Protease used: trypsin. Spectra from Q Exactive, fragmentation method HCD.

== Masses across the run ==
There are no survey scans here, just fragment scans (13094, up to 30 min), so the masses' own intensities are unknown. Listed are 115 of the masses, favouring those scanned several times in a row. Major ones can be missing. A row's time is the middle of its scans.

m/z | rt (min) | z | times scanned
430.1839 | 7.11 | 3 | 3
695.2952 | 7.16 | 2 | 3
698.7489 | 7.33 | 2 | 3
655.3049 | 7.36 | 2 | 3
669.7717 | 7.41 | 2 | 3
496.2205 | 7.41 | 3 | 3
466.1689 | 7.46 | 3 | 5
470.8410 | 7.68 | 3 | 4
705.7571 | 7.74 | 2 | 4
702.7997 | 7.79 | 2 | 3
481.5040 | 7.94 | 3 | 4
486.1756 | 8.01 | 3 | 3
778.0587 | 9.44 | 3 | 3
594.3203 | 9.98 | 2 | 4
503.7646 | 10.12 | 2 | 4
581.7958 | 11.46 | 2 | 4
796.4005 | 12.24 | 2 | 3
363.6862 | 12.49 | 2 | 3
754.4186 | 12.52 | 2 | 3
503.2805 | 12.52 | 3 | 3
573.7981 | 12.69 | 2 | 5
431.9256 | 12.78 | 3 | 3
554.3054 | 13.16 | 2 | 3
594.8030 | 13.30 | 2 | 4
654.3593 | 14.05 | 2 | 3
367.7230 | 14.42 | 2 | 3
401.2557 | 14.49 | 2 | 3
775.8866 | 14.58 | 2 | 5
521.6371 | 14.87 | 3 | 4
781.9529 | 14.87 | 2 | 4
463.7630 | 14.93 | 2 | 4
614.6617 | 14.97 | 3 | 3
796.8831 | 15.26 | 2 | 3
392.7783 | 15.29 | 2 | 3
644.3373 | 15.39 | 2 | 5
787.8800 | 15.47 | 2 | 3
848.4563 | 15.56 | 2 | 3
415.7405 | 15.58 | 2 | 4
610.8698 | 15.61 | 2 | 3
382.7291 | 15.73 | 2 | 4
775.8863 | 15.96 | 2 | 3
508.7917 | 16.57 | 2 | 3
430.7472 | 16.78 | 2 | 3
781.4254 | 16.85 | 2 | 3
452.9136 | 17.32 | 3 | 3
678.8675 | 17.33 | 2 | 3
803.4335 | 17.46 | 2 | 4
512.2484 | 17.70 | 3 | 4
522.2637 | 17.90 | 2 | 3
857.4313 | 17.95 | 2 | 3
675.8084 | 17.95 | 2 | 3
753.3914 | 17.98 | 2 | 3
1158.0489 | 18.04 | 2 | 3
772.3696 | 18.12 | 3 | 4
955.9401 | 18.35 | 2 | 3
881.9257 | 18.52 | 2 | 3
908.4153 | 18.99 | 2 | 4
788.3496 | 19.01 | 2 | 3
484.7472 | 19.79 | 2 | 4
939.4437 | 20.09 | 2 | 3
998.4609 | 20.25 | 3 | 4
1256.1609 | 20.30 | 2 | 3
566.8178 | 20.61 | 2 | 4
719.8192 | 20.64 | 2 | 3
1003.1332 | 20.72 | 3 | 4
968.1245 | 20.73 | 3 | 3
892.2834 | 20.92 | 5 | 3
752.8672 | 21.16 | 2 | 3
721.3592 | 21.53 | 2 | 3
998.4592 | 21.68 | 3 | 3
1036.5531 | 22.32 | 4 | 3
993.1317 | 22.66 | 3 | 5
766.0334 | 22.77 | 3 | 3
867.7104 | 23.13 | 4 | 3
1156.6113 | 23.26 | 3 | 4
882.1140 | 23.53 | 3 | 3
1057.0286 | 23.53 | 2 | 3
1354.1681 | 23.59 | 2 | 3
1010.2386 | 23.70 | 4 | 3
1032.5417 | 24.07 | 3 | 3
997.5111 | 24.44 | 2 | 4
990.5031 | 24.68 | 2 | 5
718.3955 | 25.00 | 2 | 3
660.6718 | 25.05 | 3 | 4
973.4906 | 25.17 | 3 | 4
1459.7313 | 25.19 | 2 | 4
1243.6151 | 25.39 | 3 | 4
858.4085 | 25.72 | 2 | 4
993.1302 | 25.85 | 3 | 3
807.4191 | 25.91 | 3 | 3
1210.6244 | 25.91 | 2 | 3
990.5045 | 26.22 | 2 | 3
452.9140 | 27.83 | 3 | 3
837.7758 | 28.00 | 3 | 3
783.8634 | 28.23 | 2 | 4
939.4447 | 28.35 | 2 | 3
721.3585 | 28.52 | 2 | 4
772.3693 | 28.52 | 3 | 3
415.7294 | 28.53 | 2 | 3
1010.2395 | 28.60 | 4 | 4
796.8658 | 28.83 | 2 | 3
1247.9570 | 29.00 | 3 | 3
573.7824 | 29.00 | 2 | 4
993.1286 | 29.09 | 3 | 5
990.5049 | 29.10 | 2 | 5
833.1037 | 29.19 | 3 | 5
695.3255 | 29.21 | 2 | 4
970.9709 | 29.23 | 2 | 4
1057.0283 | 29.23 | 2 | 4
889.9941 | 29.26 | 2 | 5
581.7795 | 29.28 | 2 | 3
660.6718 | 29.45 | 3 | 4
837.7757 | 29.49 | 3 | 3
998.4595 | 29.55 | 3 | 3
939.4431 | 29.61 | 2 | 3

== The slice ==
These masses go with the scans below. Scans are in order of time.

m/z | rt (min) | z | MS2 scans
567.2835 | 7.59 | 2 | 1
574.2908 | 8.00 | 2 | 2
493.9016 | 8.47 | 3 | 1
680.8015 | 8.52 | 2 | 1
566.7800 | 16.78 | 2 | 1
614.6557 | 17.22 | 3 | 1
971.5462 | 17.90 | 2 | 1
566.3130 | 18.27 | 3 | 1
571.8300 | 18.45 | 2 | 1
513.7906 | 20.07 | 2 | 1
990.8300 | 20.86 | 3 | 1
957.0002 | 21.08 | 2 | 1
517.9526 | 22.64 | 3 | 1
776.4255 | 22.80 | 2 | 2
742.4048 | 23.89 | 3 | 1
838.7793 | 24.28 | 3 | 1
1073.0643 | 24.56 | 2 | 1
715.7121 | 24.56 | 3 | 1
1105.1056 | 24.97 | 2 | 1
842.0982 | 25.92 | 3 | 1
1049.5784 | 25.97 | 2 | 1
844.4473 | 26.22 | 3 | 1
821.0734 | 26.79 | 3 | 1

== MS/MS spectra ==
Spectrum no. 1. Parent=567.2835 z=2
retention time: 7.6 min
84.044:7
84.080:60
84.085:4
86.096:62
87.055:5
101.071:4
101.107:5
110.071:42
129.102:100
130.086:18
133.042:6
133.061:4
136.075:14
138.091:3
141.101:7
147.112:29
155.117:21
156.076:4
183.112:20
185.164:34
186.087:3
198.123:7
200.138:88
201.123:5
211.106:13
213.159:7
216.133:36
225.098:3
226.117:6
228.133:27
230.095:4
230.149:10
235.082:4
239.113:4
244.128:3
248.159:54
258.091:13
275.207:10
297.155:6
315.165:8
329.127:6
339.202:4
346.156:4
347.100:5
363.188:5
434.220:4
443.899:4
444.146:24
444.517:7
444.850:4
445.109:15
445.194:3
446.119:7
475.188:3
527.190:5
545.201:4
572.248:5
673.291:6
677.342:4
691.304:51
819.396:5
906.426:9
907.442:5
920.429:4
Peptide call: NLSKPC[Carbamidomethyl]ADTK
How sure: 99%
Labelled peaks:
* 84.08 = imm. K-NH3
* 86.10 = imm. L/I
* 87.06 = a1
* 101.11 = imm. K
* 129.10 = y1-H2O
* 130.09 = y1-NH3
* 133.04 = imm. C(cam)
* 147.11 = y1
* 183.11 = internal-LS-H2O
* 198.12 = internal-SK-H2O
* 200.14 = a2
* 201.12 = internal-LS
* 211.11 = b2-NH3
* 216.13 = internal-SK
* 228.13 = b2
* 230.10 = internal-PC[Carbamidomethyl]-CO
* 230.15 = y2-H2O
* 248.16 = y2
* 258.09 = internal-PC[Carbamidomethyl]
* 297.16 = b3-H2O
* 315.17 = b3
* 329.13 = internal-PC[Carbamidomethyl]A
* 346.16 = y6++
* 347.10 = internal-C[Carbamidomethyl]AD
* 363.19 = y3
* 434.22 = y4
* 545.20 = internal-PC[Carbamidomethyl]ADT
* 673.29 = y6-H2O
* 691.30 = y6
* 819.40 = y7
* 906.43 = y8

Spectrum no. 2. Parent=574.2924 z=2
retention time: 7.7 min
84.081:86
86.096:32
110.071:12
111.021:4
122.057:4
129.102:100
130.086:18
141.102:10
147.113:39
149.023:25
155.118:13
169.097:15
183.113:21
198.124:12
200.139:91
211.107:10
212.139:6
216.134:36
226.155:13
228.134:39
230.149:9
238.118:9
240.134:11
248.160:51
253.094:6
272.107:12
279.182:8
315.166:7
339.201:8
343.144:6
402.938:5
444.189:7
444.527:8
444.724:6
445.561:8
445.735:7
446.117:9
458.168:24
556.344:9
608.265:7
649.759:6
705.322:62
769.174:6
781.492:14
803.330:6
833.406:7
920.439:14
Peptide call: unknown

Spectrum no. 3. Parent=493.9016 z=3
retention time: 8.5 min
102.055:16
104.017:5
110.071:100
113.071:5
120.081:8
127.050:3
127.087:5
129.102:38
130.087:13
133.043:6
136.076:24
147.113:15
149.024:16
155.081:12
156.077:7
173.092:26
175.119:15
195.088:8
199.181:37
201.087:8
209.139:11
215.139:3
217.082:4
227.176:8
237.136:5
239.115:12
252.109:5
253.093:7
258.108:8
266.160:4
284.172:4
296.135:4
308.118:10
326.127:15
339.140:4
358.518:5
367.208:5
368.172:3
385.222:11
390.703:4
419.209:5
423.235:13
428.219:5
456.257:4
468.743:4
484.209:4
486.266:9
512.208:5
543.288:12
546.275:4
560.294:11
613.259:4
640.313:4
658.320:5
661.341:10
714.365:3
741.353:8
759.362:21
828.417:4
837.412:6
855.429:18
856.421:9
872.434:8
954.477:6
Peptide call: AEGMHVGHTHTFR
How sure: 99%
Labelled peaks:
* 102.06 = imm. E
* 110.07 = imm. H
* 120.08 = imm. F
* 173.09 = a2
* 175.12 = y1
* 201.09 = b2
* 258.11 = b3
* 296.14 = internal-GHT
* 326.13 = internal-GMH
* 368.17 = internal-MHV
* 390.70 = y6-H2O++
* 419.21 = y7-H2O++
* 423.24 = y3
* 428.22 = y7++
* 468.74 = y8-H2O++
* 546.28 = y9++
* 560.29 = y4
* 640.31 = y11++
* 661.34 = y5
* 837.41 = y7-H2O
* 855.43 = y7

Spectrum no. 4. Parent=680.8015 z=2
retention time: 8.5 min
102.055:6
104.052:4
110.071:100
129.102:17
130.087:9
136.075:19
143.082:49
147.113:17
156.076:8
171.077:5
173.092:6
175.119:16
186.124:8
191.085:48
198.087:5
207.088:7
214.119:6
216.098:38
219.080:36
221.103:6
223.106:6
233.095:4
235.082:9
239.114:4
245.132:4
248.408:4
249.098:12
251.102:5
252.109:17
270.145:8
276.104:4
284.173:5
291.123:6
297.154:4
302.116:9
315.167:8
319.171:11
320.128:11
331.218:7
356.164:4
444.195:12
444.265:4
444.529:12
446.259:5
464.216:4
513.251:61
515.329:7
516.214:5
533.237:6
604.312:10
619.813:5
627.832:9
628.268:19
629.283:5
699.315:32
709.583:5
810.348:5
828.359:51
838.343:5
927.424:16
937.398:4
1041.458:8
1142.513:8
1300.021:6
Peptide call: SMTNVEADGHSGR
How sure: 99%
Labelled peaks:
* 102.06 = imm. E
* 104.05 = imm. M
* 110.07 = imm. H
* 175.12 = y1
* 186.12 = internal-NV-CO
* 191.09 = a2
* 198.09 = internal-TN-H2O
* 214.12 = internal-NV
* 216.10 = internal-TN
* 219.08 = b2
* 233.10 = internal-MT
* 297.15 = internal-TNV-H2O
* 302.12 = b3-H2O
* 315.17 = internal-TNV
* 319.17 = y3
* 320.13 = b3
* 464.22 = y9++
* 513.25 = y5
* 516.21 = b5-NH3
* 533.24 = b5
* 699.32 = y7
* 810.35 = y8-H2O
* 828.36 = y8
* 927.42 = y9
* 1041.46 = y10
* 1142.51 = y11

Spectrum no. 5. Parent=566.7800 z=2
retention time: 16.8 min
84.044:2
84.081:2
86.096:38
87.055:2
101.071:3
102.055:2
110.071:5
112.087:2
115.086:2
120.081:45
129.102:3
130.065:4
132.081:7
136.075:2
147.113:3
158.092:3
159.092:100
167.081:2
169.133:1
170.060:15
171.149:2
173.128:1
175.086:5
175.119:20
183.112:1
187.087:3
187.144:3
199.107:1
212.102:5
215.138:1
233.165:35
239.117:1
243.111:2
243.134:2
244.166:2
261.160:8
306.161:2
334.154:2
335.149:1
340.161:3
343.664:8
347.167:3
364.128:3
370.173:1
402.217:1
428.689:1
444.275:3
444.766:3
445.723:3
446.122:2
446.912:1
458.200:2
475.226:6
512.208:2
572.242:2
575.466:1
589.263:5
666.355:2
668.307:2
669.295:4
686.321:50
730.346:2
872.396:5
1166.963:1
Peptide call: LFWPNQGDR
How sure: 99%
Labelled peaks:
* 84.04 = imm. Q-NH3
* 86.10 = imm. L/I
* 87.06 = imm. N
* 101.07 = imm. Q
* 112.09 = imm. R-NH3
* 120.08 = imm. F
* 158.09 = y1-NH3
* 159.09 = imm. W
* 175.12 = y1
* 212.10 = internal-PN
* 233.17 = a2
* 243.11 = internal-NQ
* 261.16 = b2
* 306.16 = internal-FW-CO
* 334.15 = internal-FW
* 335.15 = y6-NH3++
* 340.16 = internal-PNQ
* 343.66 = y6++
* 347.17 = y3
* 458.20 = y4-NH3
* 475.23 = y4
* 512.21 = internal-PNQGD
* 572.24 = y5-NH3
* 589.26 = y5
* 668.31 = y6-H2O
* 669.30 = y6-NH3
* 686.32 = y6
* 872.40 = y7

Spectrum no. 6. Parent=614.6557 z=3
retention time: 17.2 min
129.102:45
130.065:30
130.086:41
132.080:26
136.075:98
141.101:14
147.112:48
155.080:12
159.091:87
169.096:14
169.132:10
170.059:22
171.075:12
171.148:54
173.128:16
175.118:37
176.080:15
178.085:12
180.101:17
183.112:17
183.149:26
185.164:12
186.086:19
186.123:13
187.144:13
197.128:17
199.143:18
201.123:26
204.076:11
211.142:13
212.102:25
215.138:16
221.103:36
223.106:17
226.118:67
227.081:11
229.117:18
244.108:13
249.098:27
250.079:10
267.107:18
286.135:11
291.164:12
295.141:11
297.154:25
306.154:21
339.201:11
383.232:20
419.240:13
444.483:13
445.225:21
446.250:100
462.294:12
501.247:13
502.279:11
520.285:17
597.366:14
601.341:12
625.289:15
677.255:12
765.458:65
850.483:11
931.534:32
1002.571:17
Peptide call: WGTYGEVANVPAHLTVK
How sure: 90%
Labelled peaks:
* 129.10 = y1-H2O
* 130.09 = y1-NH3
* 136.08 = imm. Y
* 147.11 = y1
* 159.09 = imm. W
* 244.11 = b2
* 306.15 = internal-PAH
* 383.23 = y7++
* 419.24 = internal-PAHL
* 520.29 = internal-PAHLT
* 597.37 = y5
* 765.46 = y7

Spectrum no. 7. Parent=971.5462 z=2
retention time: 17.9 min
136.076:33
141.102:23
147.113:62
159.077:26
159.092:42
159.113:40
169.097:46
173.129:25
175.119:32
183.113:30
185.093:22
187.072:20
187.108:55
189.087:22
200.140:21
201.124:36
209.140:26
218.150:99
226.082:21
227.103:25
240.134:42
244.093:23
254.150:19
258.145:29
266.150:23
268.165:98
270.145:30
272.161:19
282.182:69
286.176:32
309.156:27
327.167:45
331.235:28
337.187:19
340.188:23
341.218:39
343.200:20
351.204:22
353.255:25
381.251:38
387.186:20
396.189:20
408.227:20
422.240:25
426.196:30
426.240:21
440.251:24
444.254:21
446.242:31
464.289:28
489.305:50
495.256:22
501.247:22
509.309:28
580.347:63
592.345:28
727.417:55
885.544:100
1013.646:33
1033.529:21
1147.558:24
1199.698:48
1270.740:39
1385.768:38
Peptide call: VSVASLDAGEKPSVISAIAK
How sure: 99%
Labelled peaks:
* 147.11 = y1
* 159.11 = a2
* 169.10 = b2-H2O
* 187.11 = b2
* 200.14 = y2-H2O
* 201.12 = y2-NH3
* 218.15 = y2
* 240.13 = internal-SVA-H2O
* 244.09 = internal-DAG
* 254.15 = internal-ASL-H2O
* 258.15 = internal-SVA
* 268.17 = b3-H2O
* 272.16 = internal-ASL
* 286.18 = b3
* 331.24 = y3
* 343.20 = internal-SAIA
* 387.19 = internal-ASLD
* 426.24 = b5-H2O
* 489.31 = y5
* 885.54 = y9
* 1013.65 = y10
* 1199.70 = y12
* 1270.74 = y13
* 1385.77 = y14

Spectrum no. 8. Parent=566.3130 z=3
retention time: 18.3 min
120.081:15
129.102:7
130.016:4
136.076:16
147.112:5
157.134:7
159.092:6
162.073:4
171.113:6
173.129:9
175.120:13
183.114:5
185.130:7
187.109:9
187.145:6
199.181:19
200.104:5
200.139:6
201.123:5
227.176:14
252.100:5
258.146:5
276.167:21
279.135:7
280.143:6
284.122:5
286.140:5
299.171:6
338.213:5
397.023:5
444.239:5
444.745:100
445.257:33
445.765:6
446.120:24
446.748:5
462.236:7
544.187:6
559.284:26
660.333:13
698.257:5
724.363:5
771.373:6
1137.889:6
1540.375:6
Peptide call: none found

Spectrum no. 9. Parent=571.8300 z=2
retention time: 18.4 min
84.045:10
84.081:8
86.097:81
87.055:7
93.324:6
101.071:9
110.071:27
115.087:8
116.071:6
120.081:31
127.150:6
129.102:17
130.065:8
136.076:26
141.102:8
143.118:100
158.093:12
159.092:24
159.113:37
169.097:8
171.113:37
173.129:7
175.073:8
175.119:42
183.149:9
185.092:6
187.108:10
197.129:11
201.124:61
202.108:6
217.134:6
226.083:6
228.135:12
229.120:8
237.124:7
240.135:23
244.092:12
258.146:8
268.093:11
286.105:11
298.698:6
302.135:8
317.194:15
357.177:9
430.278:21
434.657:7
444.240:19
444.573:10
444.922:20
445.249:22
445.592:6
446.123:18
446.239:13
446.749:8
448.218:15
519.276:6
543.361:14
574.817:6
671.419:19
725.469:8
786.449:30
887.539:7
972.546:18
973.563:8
Peptide call: AVSVDQILAAR
How sure: 99%
Labelled peaks:
* 84.05 = imm. Q-NH3
* 86.10 = imm. L/I
* 101.07 = imm. Q
* 143.12 = a2
* 158.09 = y1-NH3
* 171.11 = b2
* 175.12 = y1
* 240.14 = b3-H2O
* 258.15 = b3
* 302.14 = internal-SVD
* 317.19 = y3
* 357.18 = internal-DQI
* 430.28 = y4
* 543.36 = y5
* 671.42 = y6
* 786.45 = y7
* 972.55 = y9

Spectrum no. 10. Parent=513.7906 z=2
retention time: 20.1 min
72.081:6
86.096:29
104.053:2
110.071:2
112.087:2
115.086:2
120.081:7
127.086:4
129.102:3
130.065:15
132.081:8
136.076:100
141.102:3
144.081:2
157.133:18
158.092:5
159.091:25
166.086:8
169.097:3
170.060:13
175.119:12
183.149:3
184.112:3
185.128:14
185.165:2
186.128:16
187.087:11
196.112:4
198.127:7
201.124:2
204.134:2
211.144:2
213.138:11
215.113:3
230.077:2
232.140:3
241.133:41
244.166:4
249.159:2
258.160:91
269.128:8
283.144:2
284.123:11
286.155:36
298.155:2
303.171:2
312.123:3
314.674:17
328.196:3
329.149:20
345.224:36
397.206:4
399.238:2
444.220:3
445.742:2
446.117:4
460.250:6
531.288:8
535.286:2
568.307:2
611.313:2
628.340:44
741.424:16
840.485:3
Peptide call: WVLPADLGR
How sure: 99%
Labelled peaks:
* 72.08 = imm. V
* 86.10 = imm. L/I
* 112.09 = imm. R-NH3
* 141.10 = internal-PA-CO
* 158.09 = y1-NH3
* 159.09 = imm. W
* 169.10 = internal-PA
* 175.12 = y1
* 183.15 = internal-LP-CO
* 211.14 = internal-LP
* 215.11 = y2-NH3
* 232.14 = y2
* 258.16 = a2
* 284.12 = internal-PAD
* 286.16 = b2
* 314.67 = y6++
* 328.20 = y3-NH3
* 345.22 = y3
* 397.21 = internal-LPAD
* 399.24 = b3
* 460.25 = y4
* 531.29 = y5
* 611.31 = y6-NH3
* 628.34 = y6
* 741.42 = y7
* 840.49 = y8

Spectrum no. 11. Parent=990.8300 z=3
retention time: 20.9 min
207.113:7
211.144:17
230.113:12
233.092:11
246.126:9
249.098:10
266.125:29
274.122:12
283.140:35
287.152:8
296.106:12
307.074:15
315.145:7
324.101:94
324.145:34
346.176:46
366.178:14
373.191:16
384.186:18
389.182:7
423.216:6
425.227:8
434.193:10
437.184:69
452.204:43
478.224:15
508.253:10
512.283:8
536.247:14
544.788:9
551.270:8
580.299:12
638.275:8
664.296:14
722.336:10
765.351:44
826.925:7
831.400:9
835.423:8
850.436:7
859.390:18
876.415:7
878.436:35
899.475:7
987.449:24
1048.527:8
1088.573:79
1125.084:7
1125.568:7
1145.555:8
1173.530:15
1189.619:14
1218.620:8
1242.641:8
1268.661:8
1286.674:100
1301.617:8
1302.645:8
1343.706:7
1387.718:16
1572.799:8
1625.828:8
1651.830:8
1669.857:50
Peptide call: YC[Carbamidomethyl]LVWHQWKPGQTPTPLITWTSDR
How sure: 99%
Labelled peaks:
* 211.14 = internal-PL
* 230.11 = internal-QT
* 246.13 = internal-C[Carbamidomethyl]L-CO
* 266.13 = internal-HQ
* 274.12 = internal-C[Carbamidomethyl]L
* 283.14 = internal-PGQ
* 287.15 = internal-QW-CO
* 296.11 = a2
* 315.15 = internal-QW
* 324.10 = b2
* 324.15 = y5-NH3++
* 373.19 = internal-C[Carbamidomethyl]LV
* 384.19 = internal-PGQT
* 389.18 = internal-TWT
* 423.22 = internal-VWH
* 437.18 = b3
* 452.20 = internal-WHQ
* 478.22 = y4
* 536.25 = b4
* 544.79 = y9++
* 551.27 = internal-VWHQ
* 580.30 = internal-HQWK
* 664.30 = y5
* 722.34 = b5
* 765.35 = y6
* 826.93 = y15-NH3++
* 831.40 = a6
* 835.42 = y15++
* 859.39 = b6
* 878.44 = y7
* 899.48 = y16++
* 987.45 = b7
* 1088.57 = y9
* 1125.08 = y19++
* 1173.53 = b8
* 1189.62 = y10
* 1268.66 = y11-H2O
* 1286.67 = y11
* 1301.62 = b9
* 1387.72 = y12
* 1572.80 = y14
* 1651.83 = y15-H2O
* 1669.86 = y15

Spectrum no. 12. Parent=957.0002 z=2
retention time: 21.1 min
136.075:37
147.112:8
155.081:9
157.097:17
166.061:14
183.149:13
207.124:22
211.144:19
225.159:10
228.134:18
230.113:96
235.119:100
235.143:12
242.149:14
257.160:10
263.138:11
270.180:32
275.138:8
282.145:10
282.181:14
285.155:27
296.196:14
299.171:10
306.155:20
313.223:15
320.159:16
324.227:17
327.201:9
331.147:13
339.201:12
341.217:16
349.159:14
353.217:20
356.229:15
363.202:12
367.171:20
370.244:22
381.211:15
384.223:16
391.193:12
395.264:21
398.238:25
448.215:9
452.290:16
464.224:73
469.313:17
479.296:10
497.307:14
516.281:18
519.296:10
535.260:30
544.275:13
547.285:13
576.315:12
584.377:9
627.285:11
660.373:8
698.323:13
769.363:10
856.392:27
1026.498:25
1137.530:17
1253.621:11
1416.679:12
Peptide call: GVLAGVYVQGISAYAPHPN
How sure: 99%
Labelled peaks:
* 136.08 = imm. Y
* 157.10 = b2
* 207.12 = internal-PH-CO
* 228.13 = internal-VQ
* 230.11 = y2
* 235.12 = internal-PH
* 235.14 = internal-VY-CO
* 242.15 = internal-LAG
* 263.14 = internal-VY
* 270.18 = b3
* 285.16 = internal-VQG
* 299.17 = internal-QGI
* 306.16 = internal-APH
* 313.22 = a4
* 320.16 = internal-GVY
* 341.22 = b4
* 349.16 = y3-H2O
* 367.17 = y3
* 370.24 = a5
* 391.19 = internal-YVQ
* 398.24 = b5
* 448.22 = internal-YVQG
* 464.22 = y4
* 469.31 = a6
* 479.30 = b6-H2O
* 497.31 = b6
* 535.26 = y5
* 660.37 = b7
* 698.32 = y6
* 769.36 = y7
* 856.39 = y8
* 1026.50 = y10
* 1137.53 = y11-NH3
* 1253.62 = y12
* 1416.68 = y13

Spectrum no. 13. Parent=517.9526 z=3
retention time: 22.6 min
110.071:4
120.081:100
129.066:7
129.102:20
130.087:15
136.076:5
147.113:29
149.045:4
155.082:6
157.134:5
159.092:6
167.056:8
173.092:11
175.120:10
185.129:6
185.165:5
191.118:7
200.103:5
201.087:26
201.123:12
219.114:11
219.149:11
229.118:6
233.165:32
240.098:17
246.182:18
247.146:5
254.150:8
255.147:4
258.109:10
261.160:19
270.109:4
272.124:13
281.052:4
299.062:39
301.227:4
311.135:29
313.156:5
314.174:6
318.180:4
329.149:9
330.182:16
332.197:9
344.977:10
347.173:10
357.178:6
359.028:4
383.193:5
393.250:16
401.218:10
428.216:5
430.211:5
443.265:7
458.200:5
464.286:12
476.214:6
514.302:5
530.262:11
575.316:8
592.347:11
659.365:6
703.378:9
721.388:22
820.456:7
Peptide call: FLAEASLVEQAFVK
How sure: 99%
Labelled peaks:
* 120.08 = imm. F
* 129.10 = y1-H2O
* 130.09 = y1-NH3
* 147.11 = y1
* 157.13 = internal-LA-CO
* 173.09 = internal-AE-CO
* 185.13 = internal-LA
* 191.12 = internal-AF-CO
* 200.10 = internal-QA
* 201.09 = internal-AE
* 201.12 = internal-SL
* 219.11 = internal-AF
* 219.15 = internal-FV-CO
* 229.12 = internal-VE
* 233.17 = a2
* 240.10 = internal-EQ-H2O
* 246.18 = y2
* 247.15 = internal-FV
* 258.11 = internal-EQ
* 261.16 = b2
* 272.12 = internal-AEA
* 314.17 = internal-LAE
* 318.18 = internal-AFV
* 332.20 = b3
* 347.17 = internal-QAF
* 357.18 = internal-VEQ
* 393.25 = y3
* 428.22 = internal-VEQA
* 464.29 = y4
* 476.21 = internal-EQAF
* 575.32 = y5-NH3
* 592.35 = y5
* 703.38 = y6-H2O
* 721.39 = y6
* 820.46 = y7

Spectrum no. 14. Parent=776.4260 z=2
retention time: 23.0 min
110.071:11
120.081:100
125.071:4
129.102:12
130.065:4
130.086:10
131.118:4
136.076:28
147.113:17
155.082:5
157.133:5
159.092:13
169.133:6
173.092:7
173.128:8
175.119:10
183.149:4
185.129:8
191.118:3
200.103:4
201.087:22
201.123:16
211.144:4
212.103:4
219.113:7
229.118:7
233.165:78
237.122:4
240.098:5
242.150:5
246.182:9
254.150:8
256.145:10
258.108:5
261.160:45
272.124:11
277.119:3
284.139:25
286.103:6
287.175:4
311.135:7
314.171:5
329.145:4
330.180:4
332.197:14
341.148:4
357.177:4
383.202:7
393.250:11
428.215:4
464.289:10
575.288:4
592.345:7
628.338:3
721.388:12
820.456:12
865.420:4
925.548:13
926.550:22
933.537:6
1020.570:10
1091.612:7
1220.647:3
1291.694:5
Same neutral mass as scan 13, in a different charge state and at about the same time. Shared peaks include scan 13's b3, y1, y2, y3, y4, y5, y6 and y7.
Peptide call: FLAEASLVEQAFVK
How sure: 99%
Labelled peaks:
* 120.08 = imm. F
* 129.10 = y1-H2O
* 130.09 = y1-NH3
* 147.11 = y1
* 157.13 = internal-LA-CO
* 173.09 = internal-AE-CO
* 173.13 = internal-SL-CO
* 185.13 = internal-LA
* 191.12 = internal-AF-CO
* 200.10 = internal-QA
* 201.09 = internal-AE
* 201.12 = internal-SL
* 219.11 = internal-AF
* 229.12 = internal-VE
* 233.17 = a2
* 240.10 = internal-EQ-H2O
* 246.18 = y2
* 258.11 = internal-EQ
* 261.16 = b2
* 272.12 = internal-AEA
* 311.14 = internal-EQA-H2O
* 314.17 = internal-LAE
* 329.15 = internal-EQA
* 332.20 = b3
* 357.18 = internal-VEQ
* 393.25 = y3
* 428.22 = internal-VEQA
* 464.29 = y4
* 592.35 = y5
* 721.39 = y6
* 820.46 = y7
* 933.54 = y8
* 1020.57 = y9
* 1091.61 = y10
* 1220.65 = y11
* 1291.69 = y12

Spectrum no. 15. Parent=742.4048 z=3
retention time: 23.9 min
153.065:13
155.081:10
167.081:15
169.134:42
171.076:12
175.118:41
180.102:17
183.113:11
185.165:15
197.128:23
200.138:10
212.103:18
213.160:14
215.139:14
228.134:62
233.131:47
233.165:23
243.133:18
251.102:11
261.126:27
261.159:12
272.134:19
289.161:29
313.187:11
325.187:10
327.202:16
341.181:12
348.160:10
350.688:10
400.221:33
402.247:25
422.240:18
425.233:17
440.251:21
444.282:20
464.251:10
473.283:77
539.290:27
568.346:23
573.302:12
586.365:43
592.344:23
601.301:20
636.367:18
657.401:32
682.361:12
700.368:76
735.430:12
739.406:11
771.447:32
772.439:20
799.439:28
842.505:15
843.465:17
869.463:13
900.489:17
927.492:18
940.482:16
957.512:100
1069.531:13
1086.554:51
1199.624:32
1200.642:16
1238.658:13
Peptide call: M[Oxidation]ISGPVVVQVLEGENAIALNR
How sure: 99%
Labelled peaks:
* 155.08 = internal-GP
* 175.12 = y1
* 185.17 = internal-VL-CO
* 197.13 = b2-CH4SO
* 200.14 = internal-VQ-CO
* 213.16 = internal-VL
* 215.14 = internal-LE-CO
* 228.13 = internal-VQ
* 233.13 = a2
* 243.13 = internal-LE
* 261.13 = b2
* 272.13 = y2-NH3
* 289.16 = y2
* 327.20 = internal-VVQ
* 341.18 = b4-CH4SO
* 348.16 = b3
* 402.25 = y3
* 473.28 = y4
* 573.30 = a6
* 586.37 = y5
* 601.30 = b6
* 636.37 = b7-CH4SO
* 657.40 = y6
* 682.36 = b7-H2O
* 700.37 = b7
* 771.45 = y7
* 799.44 = b8
* 900.49 = y8
* 927.49 = b9
* 940.48 = y9-NH3
* 957.51 = y9
* 1069.53 = y10-NH3
* 1086.55 = y10
* 1199.62 = y11

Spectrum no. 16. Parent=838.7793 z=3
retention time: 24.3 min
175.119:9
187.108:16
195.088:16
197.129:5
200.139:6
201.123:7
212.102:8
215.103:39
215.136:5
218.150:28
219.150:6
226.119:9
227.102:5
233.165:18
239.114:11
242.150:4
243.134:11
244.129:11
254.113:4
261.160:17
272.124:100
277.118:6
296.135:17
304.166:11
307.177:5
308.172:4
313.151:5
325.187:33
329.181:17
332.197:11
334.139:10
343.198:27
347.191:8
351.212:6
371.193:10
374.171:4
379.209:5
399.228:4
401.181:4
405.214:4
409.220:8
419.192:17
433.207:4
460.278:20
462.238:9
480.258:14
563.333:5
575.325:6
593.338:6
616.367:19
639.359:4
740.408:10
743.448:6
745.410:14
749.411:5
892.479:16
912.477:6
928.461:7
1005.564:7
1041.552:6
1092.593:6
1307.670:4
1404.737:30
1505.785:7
Peptide call: unassigned

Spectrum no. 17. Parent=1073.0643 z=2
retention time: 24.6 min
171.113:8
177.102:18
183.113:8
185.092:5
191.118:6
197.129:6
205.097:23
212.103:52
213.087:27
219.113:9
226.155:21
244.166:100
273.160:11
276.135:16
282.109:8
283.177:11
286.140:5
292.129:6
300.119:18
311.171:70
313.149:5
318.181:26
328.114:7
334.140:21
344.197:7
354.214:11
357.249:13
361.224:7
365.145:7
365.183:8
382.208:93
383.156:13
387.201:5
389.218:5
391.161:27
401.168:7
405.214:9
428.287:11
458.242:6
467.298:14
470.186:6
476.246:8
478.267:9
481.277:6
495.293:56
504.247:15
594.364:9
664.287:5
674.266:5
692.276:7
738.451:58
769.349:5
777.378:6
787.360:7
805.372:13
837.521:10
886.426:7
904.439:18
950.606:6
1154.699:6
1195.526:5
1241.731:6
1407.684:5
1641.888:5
Peptide call: IGFADPDSTSGFLVPNVAIPK
How sure: 99%
Labelled peaks:
* 171.11 = b2
* 226.16 = y2-H2O
* 244.17 = y2
* 276.14 = internal-GFA
* 282.11 = internal-PDS-H2O
* 292.13 = internal-SGF
* 300.12 = internal-PDS
* 311.17 = internal-VPN
* 318.18 = b3
* 328.11 = internal-DPD
* 334.14 = internal-FAD
* 357.25 = y3
* 361.22 = a4
* 382.21 = internal-PNVA
* 389.22 = b4
* 391.16 = internal-GFAD
* 401.17 = internal-PDST
* 405.21 = internal-SGFL
* 428.29 = y4
* 495.29 = internal-PNVAI
* 504.25 = b5
* 738.45 = y7
* 837.52 = y8
* 950.61 = y9
* 1154.70 = y11
* 1195.53 = b12
* 1241.73 = y12
* 1407.68 = b14
* 1641.89 = y16

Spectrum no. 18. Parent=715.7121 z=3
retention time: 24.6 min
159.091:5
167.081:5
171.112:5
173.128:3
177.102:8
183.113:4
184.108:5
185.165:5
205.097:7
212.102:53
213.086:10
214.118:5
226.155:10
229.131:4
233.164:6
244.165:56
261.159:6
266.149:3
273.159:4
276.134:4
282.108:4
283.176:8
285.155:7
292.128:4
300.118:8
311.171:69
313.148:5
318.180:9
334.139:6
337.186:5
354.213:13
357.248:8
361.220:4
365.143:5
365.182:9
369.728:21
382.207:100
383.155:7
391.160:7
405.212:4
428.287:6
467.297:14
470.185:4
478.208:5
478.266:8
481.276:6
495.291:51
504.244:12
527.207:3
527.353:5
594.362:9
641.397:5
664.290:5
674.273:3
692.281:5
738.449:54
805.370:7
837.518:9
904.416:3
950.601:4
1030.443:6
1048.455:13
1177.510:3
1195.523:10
Same neutral mass as scan 17, at another charge and at about the same time. The peaks in common include scan 17's b5, b12, y2, y3, y4, y7, y8 and y9.
Peptide call: IGFADPDSTSGFLVPNVAIPK
How sure: 99%
Labelled peaks:
* 171.11 = b2
* 226.16 = y2-H2O
* 244.17 = y2
* 276.13 = internal-GFA
* 282.11 = internal-PDS-H2O
* 285.16 = internal-NVA
* 292.13 = internal-SGF
* 300.12 = internal-PDS
* 311.17 = internal-VPN
* 318.18 = b3
* 334.14 = internal-FAD
* 357.25 = y3
* 369.73 = y7++
* 382.21 = internal-PNVA
* 391.16 = internal-GFAD
* 405.21 = internal-SGFL
* 428.29 = y4
* 495.29 = internal-PNVAI
* 504.24 = b5
* 527.35 = y5
* 641.40 = y6
* 738.45 = y7
* 837.52 = y8
* 950.60 = y9
* 1030.44 = b11-H2O
* 1048.46 = b11
* 1177.51 = b12-H2O
* 1195.52 = b12

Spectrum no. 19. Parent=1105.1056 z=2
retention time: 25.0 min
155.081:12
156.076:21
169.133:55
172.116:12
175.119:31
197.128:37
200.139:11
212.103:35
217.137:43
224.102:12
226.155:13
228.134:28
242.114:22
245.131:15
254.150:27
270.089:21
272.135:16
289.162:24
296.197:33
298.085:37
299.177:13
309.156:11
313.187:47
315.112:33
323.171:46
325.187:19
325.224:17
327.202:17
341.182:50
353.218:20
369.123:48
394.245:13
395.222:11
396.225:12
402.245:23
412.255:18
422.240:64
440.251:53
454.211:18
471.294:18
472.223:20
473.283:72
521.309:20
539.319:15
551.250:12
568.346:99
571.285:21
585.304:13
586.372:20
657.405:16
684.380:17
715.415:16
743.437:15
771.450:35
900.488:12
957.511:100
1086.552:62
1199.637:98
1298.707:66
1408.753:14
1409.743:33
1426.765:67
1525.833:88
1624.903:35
Against scan 15, this peptide measures about 16.00 Da lighter. The peaks in common include that scan's y4, y5, y6, y7, y8, y9, y10 and y11. Shifted by that mass: scan 15's b2 to 245.13, b6 to 585.30, b7 to 684.38.
Peptide call: MISGPVVVQVLEGENAIALNR
How sure: 99%
Labelled peaks:
* 155.08 = internal-GP
* 169.13 = internal-PV-CO
* 175.12 = y1
* 197.13 = internal-PV
* 200.14 = internal-VQ-CO
* 217.14 = a2
* 224.10 = internal-SGP-H2O
* 228.13 = internal-VQ
* 242.11 = internal-SGP
* 245.13 = b2
* 254.15 = internal-GPV
* 272.14 = y2-NH3
* 289.16 = y2
* 296.20 = internal-PVV
* 327.20 = internal-VVQ
* 341.18 = internal-SGPV
* 353.22 = internal-GPVV
* 402.25 = y3
* 412.26 = internal-IALN
* 473.28 = y4
* 585.30 = b6
* 586.37 = y5
* 657.41 = y6
* 684.38 = b7
* 771.45 = y7
* 900.49 = y8
* 957.51 = y9
* 1086.55 = y10
* 1199.64 = y11
* 1298.71 = y12
* 1408.75 = y13-H2O
* 1409.74 = y13-NH3
* 1426.77 = y13
* 1525.83 = y14
* 1624.90 = y15

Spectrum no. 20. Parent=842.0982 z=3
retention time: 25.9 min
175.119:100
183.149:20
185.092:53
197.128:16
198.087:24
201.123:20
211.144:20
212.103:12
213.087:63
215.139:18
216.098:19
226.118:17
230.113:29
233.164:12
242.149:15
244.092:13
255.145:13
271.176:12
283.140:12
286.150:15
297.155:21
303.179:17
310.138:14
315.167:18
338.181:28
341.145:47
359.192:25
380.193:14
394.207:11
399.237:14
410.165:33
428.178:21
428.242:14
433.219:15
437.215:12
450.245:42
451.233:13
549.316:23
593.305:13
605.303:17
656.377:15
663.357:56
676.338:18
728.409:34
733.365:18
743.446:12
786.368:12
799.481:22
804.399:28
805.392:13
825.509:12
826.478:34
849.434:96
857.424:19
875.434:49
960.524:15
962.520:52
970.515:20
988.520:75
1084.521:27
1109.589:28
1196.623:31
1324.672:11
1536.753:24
Peptide call: PGAGPGPAAGAALPDQSFLWNVFQR
How sure: 99%
Labelled peaks:
* 175.12 = y1
* 183.15 = internal-LP-CO
* 185.09 = internal-PD-CO
* 198.09 = internal-QS-H2O
* 211.14 = internal-LP
* 212.10 = internal-GPG
* 213.09 = internal-PD
* 216.10 = internal-QS
* 226.12 = b3
* 244.09 = internal-DQ
* 255.15 = a4
* 283.14 = b4
* 286.15 = y2-NH3
* 297.16 = internal-GPAA
* 303.18 = y2
* 341.15 = internal-PDQ
* 380.19 = b5
* 394.21 = internal-PGPAA
* 428.18 = internal-PDQS
* 433.22 = y3-NH3
* 437.22 = b6
* 450.25 = y3
* 451.23 = internal-PGPAAG
* 549.32 = y4
* 605.30 = b8
* 663.36 = y5
* 676.34 = b9
* 733.37 = b10
* 804.40 = b11
* 849.43 = y6
* 857.42 = b12-H2O
* 875.43 = b12
* 960.52 = a13
* 962.52 = y7
* 970.52 = b13-H2O
* 988.52 = b13
* 1109.59 = y8
* 1196.62 = y9
* 1324.67 = y10
* 1536.75 = y12

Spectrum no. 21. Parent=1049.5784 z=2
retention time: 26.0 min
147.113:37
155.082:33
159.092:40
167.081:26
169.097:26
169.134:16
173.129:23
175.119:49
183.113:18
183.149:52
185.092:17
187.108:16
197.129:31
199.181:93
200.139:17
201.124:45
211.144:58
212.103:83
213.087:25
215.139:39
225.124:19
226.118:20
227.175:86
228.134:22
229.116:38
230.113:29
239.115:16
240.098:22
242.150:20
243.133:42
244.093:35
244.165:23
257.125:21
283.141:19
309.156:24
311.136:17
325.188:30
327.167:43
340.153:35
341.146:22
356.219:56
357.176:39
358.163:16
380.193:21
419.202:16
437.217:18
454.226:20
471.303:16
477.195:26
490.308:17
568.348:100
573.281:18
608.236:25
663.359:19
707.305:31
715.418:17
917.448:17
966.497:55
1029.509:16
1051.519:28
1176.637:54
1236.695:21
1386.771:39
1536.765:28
Peptide call: LIELDQPLPLPSYEMVLK
How sure: 90%
Labelled peaks:
* 147.11 = y1
* 199.18 = a2
* 227.18 = b2
* 340.15 = internal-ELD-H2O
* 341.15 = internal-DQP
* 356.22 = b3
* 357.18 = internal-LDQ
* 358.16 = internal-ELD
* 477.20 = internal-PSYE
* 490.31 = y4
* 608.24 = internal-PSYEM
* 707.31 = internal-PSYEMV
* 966.50 = y8
* 1176.64 = y10
* 1386.77 = y12

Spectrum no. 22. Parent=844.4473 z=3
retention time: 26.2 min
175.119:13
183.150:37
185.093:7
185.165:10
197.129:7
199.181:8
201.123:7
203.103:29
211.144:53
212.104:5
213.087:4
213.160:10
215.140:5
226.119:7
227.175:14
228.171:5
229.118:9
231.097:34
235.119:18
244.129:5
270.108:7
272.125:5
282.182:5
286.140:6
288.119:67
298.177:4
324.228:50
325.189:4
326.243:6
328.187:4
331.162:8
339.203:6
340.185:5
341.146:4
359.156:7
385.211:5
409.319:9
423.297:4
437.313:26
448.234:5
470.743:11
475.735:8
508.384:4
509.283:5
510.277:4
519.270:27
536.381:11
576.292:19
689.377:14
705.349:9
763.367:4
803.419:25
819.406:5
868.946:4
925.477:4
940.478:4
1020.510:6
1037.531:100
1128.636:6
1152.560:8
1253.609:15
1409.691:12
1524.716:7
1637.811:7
Peptide call: TEGAPLLLVLDGVTDPHNLGAC[Carbamidomethyl]LR
How sure: 99%
Labelled peaks:
* 175.12 = y1
* 183.15 = internal-PL-CO
* 185.17 = internal-LV-CO
* 199.18 = internal-LL-CO
* 201.12 = internal-VT
* 203.10 = a2
* 211.14 = internal-PL
* 213.09 = b2-H2O
* 213.16 = internal-LV
* 226.12 = internal-GAP
* 227.18 = internal-LL
* 229.12 = internal-LD
* 231.10 = b2
* 235.12 = internal-PH
* 270.11 = b3-H2O
* 272.13 = internal-DGV
* 282.18 = internal-APL
* 286.14 = internal-LDG
* 288.12 = b3
* 324.23 = internal-PLL
* 326.24 = internal-LLV
* 328.19 = internal-VLD
* 331.16 = a4
* 339.20 = internal-GAPL
* 341.15 = b4-H2O
* 359.16 = b4
* 385.21 = internal-VLDG
* 437.31 = internal-PLLL
* 448.23 = y3
* 470.74 = y8++
* 519.27 = y4
* 536.38 = internal-PLLLV
* 576.29 = y5
* 689.38 = y6
* 705.35 = y13++
* 803.42 = y7
* 819.41 = y15++
* 868.95 = y16++
* 925.48 = y17++
* 940.48 = y8
* 1020.51 = y9-NH3
* 1037.53 = y9
* 1152.56 = y10
* 1253.61 = y11
* 1409.69 = y13
* 1524.72 = y14
* 1637.81 = y15

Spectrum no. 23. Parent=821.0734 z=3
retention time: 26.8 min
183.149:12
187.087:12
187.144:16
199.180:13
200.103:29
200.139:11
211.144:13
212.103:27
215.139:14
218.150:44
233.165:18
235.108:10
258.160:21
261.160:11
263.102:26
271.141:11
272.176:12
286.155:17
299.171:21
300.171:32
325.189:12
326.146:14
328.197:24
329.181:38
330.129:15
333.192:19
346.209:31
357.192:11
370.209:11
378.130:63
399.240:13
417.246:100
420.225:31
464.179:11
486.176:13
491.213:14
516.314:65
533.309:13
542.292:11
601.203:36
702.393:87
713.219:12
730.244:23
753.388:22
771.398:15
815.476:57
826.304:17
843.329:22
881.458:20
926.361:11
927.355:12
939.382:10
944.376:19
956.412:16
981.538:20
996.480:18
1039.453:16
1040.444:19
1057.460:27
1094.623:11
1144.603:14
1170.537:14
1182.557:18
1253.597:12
Peptide call: LTPNNC[Carbamidomethyl]DELLFDDVLWVAQAK
How sure: 99%
Labelled peaks:
* 187.14 = a2
* 200.10 = internal-AQ
* 200.14 = y2-H2O
* 212.10 = internal-PN
* 215.14 = b2
* 218.15 = y2
* 233.17 = internal-LF-CO
* 235.11 = internal-FD-CO
* 258.16 = internal-WV-CO
* 261.16 = internal-LF
* 263.10 = internal-FD
* 271.14 = internal-AQA
* 272.18 = internal-LW-CO
* 286.16 = internal-WV
* 299.17 = internal-VAQ
* 300.17 = internal-LW
* 326.15 = internal-PNN
* 328.20 = y3-H2O
* 329.18 = y3-NH3
* 330.13 = internal-DDV
* 346.21 = y3
* 357.19 = internal-WVA
* 370.21 = internal-VAQA
* 378.13 = internal-FDD
* 399.24 = internal-VLW
* 417.25 = y4
* 486.18 = internal-PNNC[Carbamidomethyl]
* 491.21 = internal-LFDD
* 516.31 = y5
* 601.20 = internal-PNNC[Carbamidomethyl]D
* 702.39 = y6
* 730.24 = internal-PNNC[Carbamidomethyl]DE
* 815.48 = y7
* 881.46 = y15++
* 926.36 = b8-H2O
* 927.36 = b8-NH3
* 944.38 = b8
* 1039.45 = b9-H2O
* 1040.44 = b9-NH3
* 1057.46 = b9
* 1144.60 = y10
* 1170.54 = b10

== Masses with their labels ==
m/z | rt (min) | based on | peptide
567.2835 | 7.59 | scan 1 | NLSKPC[Carbamidomethyl]ADTK
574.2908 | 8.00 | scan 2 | unknown
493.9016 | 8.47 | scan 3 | AEGMHVGHTHTFR
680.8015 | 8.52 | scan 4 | SMTNVEADGHSGR
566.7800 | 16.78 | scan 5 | LFWPNQGDR
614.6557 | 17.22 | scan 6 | WGTYGEVANVPAHLTVK
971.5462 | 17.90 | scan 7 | VSVASLDAGEKPSVISAIAK
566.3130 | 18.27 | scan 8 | unknown
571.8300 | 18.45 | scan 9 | AVSVDQILAAR
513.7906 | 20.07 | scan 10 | WVLPADLGR
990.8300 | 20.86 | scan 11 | YC[Carbamidomethyl]LVWHQWKPGQTPTPLITWTSDR
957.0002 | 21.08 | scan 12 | GVLAGVYVQGISAYAPHPN
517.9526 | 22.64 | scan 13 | FLAEASLVEQAFVK
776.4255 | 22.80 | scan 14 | FLAEASLVEQAFVK
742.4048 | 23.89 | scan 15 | M[Oxidation]ISGPVVVQVLEGENAIALNR
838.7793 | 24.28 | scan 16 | unknown
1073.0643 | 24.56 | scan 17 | IGFADPDSTSGFLVPNVAIPK
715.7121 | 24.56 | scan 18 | IGFADPDSTSGFLVPNVAIPK
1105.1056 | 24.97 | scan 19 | MISGPVVVQVLEGENAIALNR
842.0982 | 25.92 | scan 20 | PGAGPGPAAGAALPDQSFLWNVFQR
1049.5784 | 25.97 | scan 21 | LIELDQPLPLPSYEMVLK
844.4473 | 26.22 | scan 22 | TEGAPLLLVLDGVTDPHNLGAC[Carbamidomethyl]LR
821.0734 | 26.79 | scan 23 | LTPNNC[Carbamidomethyl]DELLFDDVLWVAQAK